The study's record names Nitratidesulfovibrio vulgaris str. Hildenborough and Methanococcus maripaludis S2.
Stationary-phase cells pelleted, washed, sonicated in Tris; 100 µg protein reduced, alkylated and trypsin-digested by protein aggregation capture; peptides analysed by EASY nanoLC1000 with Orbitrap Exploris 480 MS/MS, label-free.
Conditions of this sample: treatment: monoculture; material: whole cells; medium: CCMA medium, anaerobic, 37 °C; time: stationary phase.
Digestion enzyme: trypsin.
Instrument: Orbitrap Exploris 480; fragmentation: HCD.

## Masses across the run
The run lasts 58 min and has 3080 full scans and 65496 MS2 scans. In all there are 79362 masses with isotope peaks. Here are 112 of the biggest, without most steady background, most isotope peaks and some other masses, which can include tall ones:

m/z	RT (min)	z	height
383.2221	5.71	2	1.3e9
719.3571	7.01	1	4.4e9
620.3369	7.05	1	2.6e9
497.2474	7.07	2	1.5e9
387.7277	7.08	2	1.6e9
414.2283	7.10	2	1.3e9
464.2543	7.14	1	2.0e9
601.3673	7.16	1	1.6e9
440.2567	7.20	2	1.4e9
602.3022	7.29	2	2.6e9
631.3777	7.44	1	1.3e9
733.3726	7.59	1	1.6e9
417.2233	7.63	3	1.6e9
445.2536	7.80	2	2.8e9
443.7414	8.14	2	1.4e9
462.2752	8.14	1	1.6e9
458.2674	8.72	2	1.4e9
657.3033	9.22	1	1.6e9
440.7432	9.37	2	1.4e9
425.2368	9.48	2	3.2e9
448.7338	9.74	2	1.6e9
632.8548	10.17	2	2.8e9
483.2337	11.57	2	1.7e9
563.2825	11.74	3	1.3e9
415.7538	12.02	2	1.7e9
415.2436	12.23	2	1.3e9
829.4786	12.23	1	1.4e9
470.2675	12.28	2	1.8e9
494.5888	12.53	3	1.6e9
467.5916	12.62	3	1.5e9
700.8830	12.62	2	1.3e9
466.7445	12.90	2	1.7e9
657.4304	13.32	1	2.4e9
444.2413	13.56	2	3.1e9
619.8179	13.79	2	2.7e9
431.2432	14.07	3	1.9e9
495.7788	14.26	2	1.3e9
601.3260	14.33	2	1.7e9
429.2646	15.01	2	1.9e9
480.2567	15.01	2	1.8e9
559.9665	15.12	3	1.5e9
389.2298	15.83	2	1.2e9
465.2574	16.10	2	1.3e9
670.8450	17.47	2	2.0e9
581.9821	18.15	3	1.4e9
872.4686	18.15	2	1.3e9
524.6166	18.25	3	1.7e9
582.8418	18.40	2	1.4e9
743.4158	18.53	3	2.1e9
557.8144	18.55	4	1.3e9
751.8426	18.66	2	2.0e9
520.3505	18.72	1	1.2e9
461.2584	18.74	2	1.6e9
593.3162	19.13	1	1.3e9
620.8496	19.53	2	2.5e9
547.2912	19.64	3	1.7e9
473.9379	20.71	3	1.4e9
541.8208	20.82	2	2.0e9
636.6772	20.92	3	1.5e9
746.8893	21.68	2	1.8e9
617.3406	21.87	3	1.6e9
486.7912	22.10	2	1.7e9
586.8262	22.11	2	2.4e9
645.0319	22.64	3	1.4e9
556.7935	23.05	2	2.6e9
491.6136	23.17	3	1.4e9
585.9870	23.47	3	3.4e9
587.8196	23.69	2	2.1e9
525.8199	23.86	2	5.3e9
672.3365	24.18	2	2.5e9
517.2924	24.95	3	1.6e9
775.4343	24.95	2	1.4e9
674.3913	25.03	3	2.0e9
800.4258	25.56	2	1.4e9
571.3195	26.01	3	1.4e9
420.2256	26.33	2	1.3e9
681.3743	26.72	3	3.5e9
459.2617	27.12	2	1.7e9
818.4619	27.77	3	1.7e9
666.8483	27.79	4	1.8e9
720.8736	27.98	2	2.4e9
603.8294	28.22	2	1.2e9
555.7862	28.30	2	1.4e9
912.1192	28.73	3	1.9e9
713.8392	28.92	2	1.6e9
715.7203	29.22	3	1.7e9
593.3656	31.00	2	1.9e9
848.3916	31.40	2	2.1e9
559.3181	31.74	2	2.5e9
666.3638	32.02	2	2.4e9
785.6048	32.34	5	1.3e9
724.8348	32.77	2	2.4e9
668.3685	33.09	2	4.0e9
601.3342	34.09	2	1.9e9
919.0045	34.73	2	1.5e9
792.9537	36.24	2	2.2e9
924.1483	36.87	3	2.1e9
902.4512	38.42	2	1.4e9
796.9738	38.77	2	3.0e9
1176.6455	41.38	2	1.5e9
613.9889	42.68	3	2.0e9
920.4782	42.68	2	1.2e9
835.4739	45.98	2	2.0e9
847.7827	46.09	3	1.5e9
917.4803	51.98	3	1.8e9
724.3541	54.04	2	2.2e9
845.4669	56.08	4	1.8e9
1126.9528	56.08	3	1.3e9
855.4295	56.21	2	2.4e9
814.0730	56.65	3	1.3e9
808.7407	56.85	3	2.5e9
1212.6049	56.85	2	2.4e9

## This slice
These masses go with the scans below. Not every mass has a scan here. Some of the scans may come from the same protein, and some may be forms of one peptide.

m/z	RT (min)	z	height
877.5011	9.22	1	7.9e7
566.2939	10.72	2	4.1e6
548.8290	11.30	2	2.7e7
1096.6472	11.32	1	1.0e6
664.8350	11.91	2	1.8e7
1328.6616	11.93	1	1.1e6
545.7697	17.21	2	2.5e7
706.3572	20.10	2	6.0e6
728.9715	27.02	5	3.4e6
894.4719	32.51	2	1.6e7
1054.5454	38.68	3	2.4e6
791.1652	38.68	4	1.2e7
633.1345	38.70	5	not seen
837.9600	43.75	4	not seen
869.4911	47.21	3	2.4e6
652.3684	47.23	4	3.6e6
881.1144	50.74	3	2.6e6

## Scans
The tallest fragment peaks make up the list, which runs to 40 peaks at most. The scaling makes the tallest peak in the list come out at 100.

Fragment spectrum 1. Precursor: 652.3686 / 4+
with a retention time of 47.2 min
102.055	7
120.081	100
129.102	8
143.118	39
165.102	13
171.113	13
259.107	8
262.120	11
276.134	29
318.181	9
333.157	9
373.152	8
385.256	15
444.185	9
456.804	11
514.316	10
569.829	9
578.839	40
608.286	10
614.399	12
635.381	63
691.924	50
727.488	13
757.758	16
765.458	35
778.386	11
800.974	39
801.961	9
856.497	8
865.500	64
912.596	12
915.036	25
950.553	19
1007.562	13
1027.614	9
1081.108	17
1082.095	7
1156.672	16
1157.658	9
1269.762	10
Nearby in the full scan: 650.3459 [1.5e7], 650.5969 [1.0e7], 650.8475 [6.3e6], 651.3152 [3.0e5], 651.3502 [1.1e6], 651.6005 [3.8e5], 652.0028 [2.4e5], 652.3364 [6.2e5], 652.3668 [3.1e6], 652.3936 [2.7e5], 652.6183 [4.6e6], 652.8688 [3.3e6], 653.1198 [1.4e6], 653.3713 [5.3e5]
Fragment matches:
mz,ion
385.26,y3
614.40,y5
727.49,y6
912.60,y8
456.80,y8²⁺
514.32,y9²⁺
1156.67,y10
578.84,y10²⁺
1269.76,y11
635.38,y11²⁺
691.92,y12²⁺
765.46,y13²⁺
800.97,y14²⁺
865.50,y15²⁺
915.04,y16²⁺
950.55,y17²⁺
1007.56,y18²⁺
1081.11,y19²⁺
171.11,b2
318.18,b3
778.39,b7
569.83,y10-H2O²⁺
856.50,y15-H2O²⁺
143.12,a2
262.12,internal-FN
276.13,internal-FQ
333.16,internal-FNA
102.06,imm E
120.08,imm F
Candidate sequences:
- GLFQFNAVEAFLIEDGKLTKPLR 0.99

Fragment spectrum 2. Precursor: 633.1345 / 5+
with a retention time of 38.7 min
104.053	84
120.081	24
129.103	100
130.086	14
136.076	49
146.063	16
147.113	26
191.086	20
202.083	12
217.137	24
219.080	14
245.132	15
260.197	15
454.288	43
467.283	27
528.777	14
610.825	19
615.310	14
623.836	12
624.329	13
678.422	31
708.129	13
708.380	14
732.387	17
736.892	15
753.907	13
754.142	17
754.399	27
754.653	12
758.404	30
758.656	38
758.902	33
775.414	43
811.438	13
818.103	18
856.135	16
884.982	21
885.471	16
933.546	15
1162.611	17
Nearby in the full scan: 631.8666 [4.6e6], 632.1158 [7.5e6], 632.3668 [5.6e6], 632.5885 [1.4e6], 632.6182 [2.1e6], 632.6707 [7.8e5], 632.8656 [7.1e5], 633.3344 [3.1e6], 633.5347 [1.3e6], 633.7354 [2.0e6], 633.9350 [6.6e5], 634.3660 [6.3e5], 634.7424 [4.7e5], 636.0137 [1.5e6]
Fragment matches:
mz,ion
147.11,y1
260.20,y2
678.42,y6
454.29,y8²⁺
811.44,y14²⁺
884.98,y15²⁺
1162.61,y20²⁺
775.41,y20³⁺
818.10,y21³⁺
219.08,b2
129.10,y1-H2O
130.09,y1-NH3
191.09,a2
202.08,internal-SN
104.05,imm M
120.08,imm F
136.08,imm Y
Candidate sequences:
- MSNTYIKPGSWKFDELLEDTKTGIFLK 0.90

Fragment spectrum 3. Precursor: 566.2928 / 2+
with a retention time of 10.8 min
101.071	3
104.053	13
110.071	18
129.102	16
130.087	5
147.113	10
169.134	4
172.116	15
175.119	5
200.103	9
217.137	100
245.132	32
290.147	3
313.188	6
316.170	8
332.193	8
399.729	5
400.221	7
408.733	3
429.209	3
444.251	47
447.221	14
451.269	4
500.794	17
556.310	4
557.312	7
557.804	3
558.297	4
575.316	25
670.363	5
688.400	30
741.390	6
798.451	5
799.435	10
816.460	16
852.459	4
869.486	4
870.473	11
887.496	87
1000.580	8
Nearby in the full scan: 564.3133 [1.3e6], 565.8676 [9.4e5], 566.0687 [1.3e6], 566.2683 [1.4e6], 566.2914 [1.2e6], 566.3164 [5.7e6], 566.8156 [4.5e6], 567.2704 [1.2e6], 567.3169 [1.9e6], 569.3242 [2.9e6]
Fragment matches: -
Candidate sequences: none found
Some peaks fit a peptide that may have been co-isolated: MIAQIKDNAK, charge 2, m/z 566.32; its peaks: y1 147.11, b2 245.13, b3 316.17, y3 332.19, y4 447.22, b5 557.31, y5 575.32, y6 688.40, y7 816.46, y8 887.50, y9 1000.58

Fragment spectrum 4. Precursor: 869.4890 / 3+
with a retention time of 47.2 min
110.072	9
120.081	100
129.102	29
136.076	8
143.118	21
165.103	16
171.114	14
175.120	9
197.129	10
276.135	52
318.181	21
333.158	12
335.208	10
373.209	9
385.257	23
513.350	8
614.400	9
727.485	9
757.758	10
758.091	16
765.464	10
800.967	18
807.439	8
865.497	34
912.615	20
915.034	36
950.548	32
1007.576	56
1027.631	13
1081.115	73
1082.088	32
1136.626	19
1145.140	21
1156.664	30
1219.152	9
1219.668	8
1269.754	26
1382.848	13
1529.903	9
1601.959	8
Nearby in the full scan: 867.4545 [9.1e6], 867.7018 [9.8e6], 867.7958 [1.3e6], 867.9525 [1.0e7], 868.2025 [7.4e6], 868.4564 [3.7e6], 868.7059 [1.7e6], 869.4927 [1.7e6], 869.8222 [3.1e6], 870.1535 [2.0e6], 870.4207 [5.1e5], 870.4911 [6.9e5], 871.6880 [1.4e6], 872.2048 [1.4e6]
The same neutral mass as scan 1, in a different charge state and at about the same time. The peaks in common include scan 1's y11, y13²⁺, y14²⁺, y15²⁺, y16²⁺, y17²⁺, y18²⁺ and y19²⁺.
Fragment matches:
mz,ion
175.12,y1
385.26,y3
513.35,y4
614.40,y5
727.49,y6
912.62,y8
1027.63,y9
1156.66,y10
1269.75,y11
1382.85,y12
1529.90,y13
765.46,y13²⁺
800.97,y14²⁺
865.50,y15²⁺
915.03,y16²⁺
950.55,y17²⁺
1007.58,y18²⁺
1081.12,y19²⁺
1145.14,y20²⁺
171.11,b2
318.18,b3
1136.63,y20-NH3²⁺
143.12,a2
276.14,internal-FQ
333.16,internal-FNA
120.08,imm F
Candidate sequences:
- GLFQFNAVEAFLIEDGKLTKPLR 0.99

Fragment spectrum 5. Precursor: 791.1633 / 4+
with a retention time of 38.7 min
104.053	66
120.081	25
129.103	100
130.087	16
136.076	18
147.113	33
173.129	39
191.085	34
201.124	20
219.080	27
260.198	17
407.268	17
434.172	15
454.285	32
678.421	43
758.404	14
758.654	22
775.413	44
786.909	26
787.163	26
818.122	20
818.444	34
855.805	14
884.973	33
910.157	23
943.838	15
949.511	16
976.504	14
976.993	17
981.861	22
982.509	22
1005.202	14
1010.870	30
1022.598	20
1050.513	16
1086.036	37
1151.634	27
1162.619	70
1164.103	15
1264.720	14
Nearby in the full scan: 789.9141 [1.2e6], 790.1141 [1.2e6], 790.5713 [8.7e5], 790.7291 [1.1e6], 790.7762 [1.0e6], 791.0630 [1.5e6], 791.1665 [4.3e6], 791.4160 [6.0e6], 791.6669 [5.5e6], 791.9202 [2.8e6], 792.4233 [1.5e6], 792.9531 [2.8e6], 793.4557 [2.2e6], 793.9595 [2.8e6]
Same neutral mass as scan 2, at another charge and at about the same time. Shared peaks include that scan's b2, y1, y2, y6, y8²⁺, y15²⁺, y20²⁺ and y20³⁺.
Fragment matches:
mz,ion
147.11,y1
260.20,y2
407.27,y3
678.42,y6
454.29,y8²⁺
1022.60,y9
1151.63,y10
1264.72,y11
884.97,y15²⁺
1162.62,y20²⁺
775.41,y20³⁺
855.81,y22³⁺
910.16,y23³⁺
943.84,y24³⁺
981.86,y25³⁺
1010.87,y26³⁺
758.40,y26⁴⁺
219.08,b2
434.17,b4
129.10,y1-H2O
130.09,y1-NH3
191.09,a2
786.91,p-NH3⁴⁺
104.05,imm M
120.08,imm F
136.08,imm Y
758.65,y26⁴⁺ iso1
787.16,p-NH3⁴⁺ iso1
Candidate sequences:
- MSNTYIKPGSWKFDELLEDTKTGIFLK 0.99

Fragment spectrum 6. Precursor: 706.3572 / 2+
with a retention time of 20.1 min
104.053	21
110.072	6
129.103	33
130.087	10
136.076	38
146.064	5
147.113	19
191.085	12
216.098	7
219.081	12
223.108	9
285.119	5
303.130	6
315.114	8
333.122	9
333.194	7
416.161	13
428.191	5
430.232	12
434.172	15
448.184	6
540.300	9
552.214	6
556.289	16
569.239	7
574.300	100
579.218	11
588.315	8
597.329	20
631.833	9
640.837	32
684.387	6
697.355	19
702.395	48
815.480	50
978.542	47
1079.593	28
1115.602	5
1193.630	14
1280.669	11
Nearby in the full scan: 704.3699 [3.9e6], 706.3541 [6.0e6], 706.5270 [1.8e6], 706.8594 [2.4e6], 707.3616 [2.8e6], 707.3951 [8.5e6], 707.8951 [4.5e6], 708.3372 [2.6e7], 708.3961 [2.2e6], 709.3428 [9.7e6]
Against scan 5, the neutral mass is about 1749.92 Da lighter. The peaks in common include that scan's b2, b4 and y1.
Fragment matches:
mz,ion
147.11,y1
333.19,y2
574.30,y5
702.40,y6
815.48,y7
978.54,y8
1079.59,y9
540.30,y9²⁺
1193.63,y10
1280.67,y11
640.84,y11²⁺
219.08,b2
333.12,b3
434.17,b4
129.10,y1-H2O
130.09,y1-NH3
556.29,y5-H2O
684.39,y6-H2O
588.32,y10-H2O²⁺
631.83,y11-H2O²⁺
315.11,b3-H2O
416.16,b4-H2O
191.09,a2
697.36,p-H2O²⁺
216.10,internal-NT
285.12,internal-SNT-H2O
303.13,internal-SNT
428.19,internal-PGSW
104.05,imm M
136.08,imm Y
Candidate sequences:
- MSNTYIKPGSWK 0.99

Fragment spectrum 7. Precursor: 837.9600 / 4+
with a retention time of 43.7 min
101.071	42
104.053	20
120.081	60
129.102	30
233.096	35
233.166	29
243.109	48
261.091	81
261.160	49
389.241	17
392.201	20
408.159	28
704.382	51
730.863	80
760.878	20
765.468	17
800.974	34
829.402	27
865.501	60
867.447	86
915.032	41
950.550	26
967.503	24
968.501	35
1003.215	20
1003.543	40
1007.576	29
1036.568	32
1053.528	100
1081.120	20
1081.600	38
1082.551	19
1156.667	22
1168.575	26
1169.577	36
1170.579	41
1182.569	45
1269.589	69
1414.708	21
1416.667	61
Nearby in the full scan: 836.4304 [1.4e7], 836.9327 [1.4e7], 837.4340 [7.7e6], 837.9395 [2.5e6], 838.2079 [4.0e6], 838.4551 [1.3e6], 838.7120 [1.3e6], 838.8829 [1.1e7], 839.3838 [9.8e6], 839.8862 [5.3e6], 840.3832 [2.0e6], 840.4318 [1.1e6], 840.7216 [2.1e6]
Relative to scan 1, the neutral mass is about 742.37 Da heavier. Shared peaks include that scan's y10, y13²⁺, y14²⁺, y15²⁺, y16²⁺, y17²⁺, y18²⁺ and y19²⁺.
Fragment matches:
mz,ion
1156.67,y10
765.47,y13²⁺
800.97,y14²⁺
865.50,y15²⁺
915.03,y16²⁺
950.55,y17²⁺
1007.58,y18²⁺
1081.12,y19²⁺
1003.22,y27³⁺
243.11,b3
760.88,b15²⁺
1170.58,b12-H2O
101.07,imm Q
120.08,imm F
1003.54,y27³⁺ iso1
Candidate sequences:
- GGQVDTGKGLFQFNAVEAFLIEDGKLTKPLR 0.90
Likely also present: MEFSEWYSDILEK, charge 2, m/z 838.89; its peaks: b2 261.09, y3 389.24, b3 408.16, y6 704.38, y7 867.45, y8 1053.53, y9 1182.57, y11 1416.67

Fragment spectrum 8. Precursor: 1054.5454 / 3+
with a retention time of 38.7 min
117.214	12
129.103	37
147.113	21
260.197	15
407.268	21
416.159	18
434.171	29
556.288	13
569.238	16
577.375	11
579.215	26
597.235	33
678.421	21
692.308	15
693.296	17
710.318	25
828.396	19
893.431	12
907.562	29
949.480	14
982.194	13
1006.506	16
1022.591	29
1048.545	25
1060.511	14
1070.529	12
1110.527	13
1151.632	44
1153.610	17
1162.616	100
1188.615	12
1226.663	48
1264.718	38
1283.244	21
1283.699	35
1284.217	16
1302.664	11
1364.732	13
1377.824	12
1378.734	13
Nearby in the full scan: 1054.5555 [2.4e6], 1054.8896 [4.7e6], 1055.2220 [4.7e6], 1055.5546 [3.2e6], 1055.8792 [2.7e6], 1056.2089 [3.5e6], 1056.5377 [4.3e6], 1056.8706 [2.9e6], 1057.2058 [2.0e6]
The same neutral mass as scan 5, at another charge and at about the same time. Shared peaks include that scan's y1, y2, y3, y6, y9, y10, y11 and y20²⁺.
Fragment matches:
mz,ion
147.11,y1
260.20,y2
407.27,y3
577.38,y5
678.42,y6
907.56,y8
1022.59,y9
1151.63,y10
1264.72,y11
1162.62,y20²⁺
1226.66,y21²⁺
1364.73,y23²⁺
434.17,b4
597.24,b5
710.32,b6
828.40,b14²⁺
1070.53,b18²⁺
129.10,y1-H2O
1153.61,y20-H2O²⁺
416.16,b4-H2O
692.31,b6-H2O
693.30,b6-NH3
569.24,a5
1048.55,p-H2O³⁺
556.29,internal-PGSWK
Candidate sequences:
- MSNTYIKPGSWKFDELLEDTKTGIFLK 0.99

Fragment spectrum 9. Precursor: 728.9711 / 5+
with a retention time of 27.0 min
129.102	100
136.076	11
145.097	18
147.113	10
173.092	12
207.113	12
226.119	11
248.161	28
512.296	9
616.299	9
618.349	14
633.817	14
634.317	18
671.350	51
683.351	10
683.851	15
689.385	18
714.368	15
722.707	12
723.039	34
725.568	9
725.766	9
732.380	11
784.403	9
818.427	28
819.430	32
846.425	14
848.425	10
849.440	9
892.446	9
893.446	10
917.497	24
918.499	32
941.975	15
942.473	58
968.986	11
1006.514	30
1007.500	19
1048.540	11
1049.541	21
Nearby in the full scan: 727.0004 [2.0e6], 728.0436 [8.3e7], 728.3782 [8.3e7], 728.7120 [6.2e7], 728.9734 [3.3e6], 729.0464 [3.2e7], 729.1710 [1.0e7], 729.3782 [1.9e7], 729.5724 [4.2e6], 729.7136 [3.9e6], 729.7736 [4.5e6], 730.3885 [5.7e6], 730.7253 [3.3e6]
Fragment matches:
mz,ion
512.30,y4
732.38,y6
846.43,y7
714.37,y6-H2O
942.47,y8-NH3
784.40,y14-H2O²⁺
207.11,a2
725.57,p-NH3⁵⁺
136.08,imm Y
725.77,p-NH3⁵⁺ iso1
Candidate sequences:
- SFGQYKYDHEGVKGEKTTLIEDGVLNGYLHSR 0.60
Likely also present: TAKGEEYLNKMVEAGALETK, charge 3, m/z 728.04; its peaks: y1 147.11, b2 173.09, y2 248.16, y6 618.35, y7 689.39, y8 818.43, b8 892.45, y9 917.50, y10 1048.54

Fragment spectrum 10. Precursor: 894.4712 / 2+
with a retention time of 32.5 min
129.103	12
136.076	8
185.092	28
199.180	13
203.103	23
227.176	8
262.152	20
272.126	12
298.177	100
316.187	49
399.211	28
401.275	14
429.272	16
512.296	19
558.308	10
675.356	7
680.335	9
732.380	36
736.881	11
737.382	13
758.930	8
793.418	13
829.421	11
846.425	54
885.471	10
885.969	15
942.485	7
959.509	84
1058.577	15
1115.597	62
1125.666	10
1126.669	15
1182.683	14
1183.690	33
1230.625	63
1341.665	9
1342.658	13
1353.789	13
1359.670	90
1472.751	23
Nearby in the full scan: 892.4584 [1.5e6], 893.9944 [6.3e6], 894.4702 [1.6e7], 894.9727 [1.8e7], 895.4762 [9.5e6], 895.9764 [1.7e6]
Fragment matches:
mz,ion
262.15,y2
399.21,y3
512.30,y4
675.36,y5
732.38,y6
846.43,y7
959.51,y8
1058.58,y9
1115.60,y10
1230.63,y11
1359.67,y12
680.34,y12²⁺
1472.75,y13
736.88,y13²⁺
793.42,y14²⁺
203.10,b2
316.19,b3
429.27,b4
942.49,y8-NH3
1341.67,y12-H2O
185.09,b2-H2O
298.18,b3-H2O
401.28,a4
885.47,p-H2O²⁺
199.18,internal-LI-CO
227.18,internal-LI
136.08,imm Y
737.38,y13²⁺ iso1
885.97,p-H2O²⁺ iso1
Candidate sequences:
- TTLIEDGVLNGYLHSR 0.99
Likely also present: EAAYGLGPVDAAINAVKK, charge 2, m/z 893.99; its peaks: b3 272.13, y11 1125.67, y12 1182.68, b14 1342.66

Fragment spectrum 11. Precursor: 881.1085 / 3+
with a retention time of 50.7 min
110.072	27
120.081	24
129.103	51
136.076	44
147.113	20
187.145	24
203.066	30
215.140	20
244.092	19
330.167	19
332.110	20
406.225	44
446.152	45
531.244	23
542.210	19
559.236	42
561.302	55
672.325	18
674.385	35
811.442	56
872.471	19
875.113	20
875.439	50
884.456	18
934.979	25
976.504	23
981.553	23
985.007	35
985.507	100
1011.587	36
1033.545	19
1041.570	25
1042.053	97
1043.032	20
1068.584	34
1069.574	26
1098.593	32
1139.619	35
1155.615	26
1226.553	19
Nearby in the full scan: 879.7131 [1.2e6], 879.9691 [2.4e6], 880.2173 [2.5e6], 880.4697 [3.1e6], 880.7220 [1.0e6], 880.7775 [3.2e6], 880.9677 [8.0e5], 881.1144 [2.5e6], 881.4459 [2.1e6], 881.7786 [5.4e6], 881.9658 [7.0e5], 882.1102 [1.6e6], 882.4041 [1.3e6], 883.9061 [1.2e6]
Fragment matches: -
Candidate sequences: unidentified

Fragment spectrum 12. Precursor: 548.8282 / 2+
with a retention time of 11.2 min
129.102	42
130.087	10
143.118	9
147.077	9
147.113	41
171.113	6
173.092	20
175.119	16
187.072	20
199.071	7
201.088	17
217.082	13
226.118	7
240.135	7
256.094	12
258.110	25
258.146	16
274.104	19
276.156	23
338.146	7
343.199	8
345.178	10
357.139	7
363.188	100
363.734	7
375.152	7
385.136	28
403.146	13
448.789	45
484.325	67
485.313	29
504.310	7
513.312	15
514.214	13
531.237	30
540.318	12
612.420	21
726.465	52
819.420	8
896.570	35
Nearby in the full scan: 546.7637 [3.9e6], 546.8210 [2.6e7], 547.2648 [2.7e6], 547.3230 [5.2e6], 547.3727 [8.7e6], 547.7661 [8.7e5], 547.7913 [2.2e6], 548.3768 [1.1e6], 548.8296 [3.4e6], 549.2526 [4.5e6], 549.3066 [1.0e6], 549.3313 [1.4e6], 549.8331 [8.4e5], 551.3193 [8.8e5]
Fragment matches:
mz,ion
175.12,y1
484.33,y4
612.42,y5
726.47,y6
363.73,y6²⁺
896.57,y8
448.79,y8²⁺
513.31,y9²⁺
201.09,b2
258.11,b3
504.31,y9-H2O²⁺
173.09,a2
540.32,p-NH3²⁺
143.12,internal-GL-CO
171.11,internal-GL
187.07,internal-EG
Candidate sequences:
- AEGLNKPIVR 0.99

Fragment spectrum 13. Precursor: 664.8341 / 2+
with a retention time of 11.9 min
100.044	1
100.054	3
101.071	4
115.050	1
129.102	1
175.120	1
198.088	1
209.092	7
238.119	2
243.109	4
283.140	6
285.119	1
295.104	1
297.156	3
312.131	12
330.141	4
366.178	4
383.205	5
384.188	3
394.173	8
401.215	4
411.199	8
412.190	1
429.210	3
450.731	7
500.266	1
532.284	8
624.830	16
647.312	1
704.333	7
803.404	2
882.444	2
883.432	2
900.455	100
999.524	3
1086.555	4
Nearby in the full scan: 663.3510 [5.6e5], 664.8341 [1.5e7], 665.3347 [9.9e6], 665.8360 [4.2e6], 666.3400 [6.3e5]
Fragment matches:
mz,ion
175.12,y1
532.28,y6
647.31,y7
704.33,y8
803.40,y9
900.46,y10
450.73,y10²⁺
999.52,y11
500.27,y11²⁺
1086.56,y12
115.05,b2
243.11,b3
330.14,b4
429.21,b5
401.22,y4-NH3
882.44,y10-H2O
883.43,y10-NH3
312.13,b4-H2O
411.20,b5-H2O
101.07,imm Q
Candidate sequences:
- GGQSVPVGDGGGSVR 0.99

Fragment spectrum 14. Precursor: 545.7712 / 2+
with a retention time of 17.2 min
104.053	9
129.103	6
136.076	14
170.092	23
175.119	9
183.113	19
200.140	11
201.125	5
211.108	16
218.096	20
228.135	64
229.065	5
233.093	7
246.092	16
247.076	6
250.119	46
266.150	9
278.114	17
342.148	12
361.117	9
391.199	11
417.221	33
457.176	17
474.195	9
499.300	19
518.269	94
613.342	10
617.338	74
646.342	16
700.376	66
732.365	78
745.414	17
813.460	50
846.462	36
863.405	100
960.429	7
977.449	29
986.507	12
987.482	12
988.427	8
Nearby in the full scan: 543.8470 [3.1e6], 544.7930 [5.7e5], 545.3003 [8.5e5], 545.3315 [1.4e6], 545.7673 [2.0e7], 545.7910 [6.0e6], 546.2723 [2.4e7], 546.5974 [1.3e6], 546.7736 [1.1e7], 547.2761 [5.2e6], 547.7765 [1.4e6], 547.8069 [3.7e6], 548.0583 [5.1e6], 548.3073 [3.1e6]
Fragment matches:
mz,ion
175.12,y1
417.22,y4
518.27,y5
617.34,y6
732.37,y7
863.41,y8
977.45,y9
228.14,b2
960.43,y9-NH3
211.11,b2-NH3
342.15,b3-NH3
457.18,b4-NH3
200.14,a2
183.11,internal-VT-H2O
201.13,internal-VT
218.10,internal-NM-CO
246.09,internal-NM
247.08,internal-MD
361.12,internal-NMD
104.05,imm M
Candidate sequences:
- LNMDVTGNAR 0.99

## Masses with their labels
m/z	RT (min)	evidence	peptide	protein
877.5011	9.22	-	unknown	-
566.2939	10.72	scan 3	unknown	-
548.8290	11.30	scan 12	AEGLNKPIVR	Modulator of DNA gyrase (Q6LX64)
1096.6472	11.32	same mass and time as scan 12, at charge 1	AEGLNKPIVR	Modulator of DNA gyrase (Q6LX64)
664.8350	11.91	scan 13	GGQSVPVGDGGGSVR	Modulator of DNA gyrase (Q6LX64)
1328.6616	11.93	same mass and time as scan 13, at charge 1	GGQSVPVGDGGGSVR	Modulator of DNA gyrase (Q6LX64)
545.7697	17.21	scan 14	LNMDVTGNAR	Modulator of DNA gyrase (Q6LX64)
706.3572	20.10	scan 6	MSNTYIKPGSWK	Modulator of DNA gyrase (Q6LX64)
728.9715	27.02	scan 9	SFGQYKYDHEGVKGEKTTLIEDGVLNGYLHSR (uncertain)	Modulator of DNA gyrase (Q6LX64), if the peptide is right
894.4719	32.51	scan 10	TTLIEDGVLNGYLHSR	Modulator of DNA gyrase (Q6LX64)
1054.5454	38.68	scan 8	MSNTYIKPGSWKFDELLEDTKTGIFLK	Modulator of DNA gyrase (Q6LX64)
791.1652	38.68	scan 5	MSNTYIKPGSWKFDELLEDTKTGIFLK	Modulator of DNA gyrase (Q6LX64)
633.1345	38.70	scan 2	MSNTYIKPGSWKFDELLEDTKTGIFLK	Modulator of DNA gyrase (Q6LX64)
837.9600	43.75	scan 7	GGQVDTGKGLFQFNAVEAFLIEDGKLTKPLR	Modulator of DNA gyrase (Q6LX64)
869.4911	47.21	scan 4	GLFQFNAVEAFLIEDGKLTKPLR	Modulator of DNA gyrase (Q6LX64)
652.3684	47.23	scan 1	GLFQFNAVEAFLIEDGKLTKPLR	Modulator of DNA gyrase (Q6LX64)
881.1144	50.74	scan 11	unknown	-

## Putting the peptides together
- Scans 1, 2, 4, 5, 6, 7, 8, 10, 12, 13 and 14: 8 peptides of Modulator of DNA gyrase (MMP1488, Q6LX64). These scans cover residues 305-320, 326-372, 376-406 and 438-452 of its 458 residues. Scan 9 may belong here too.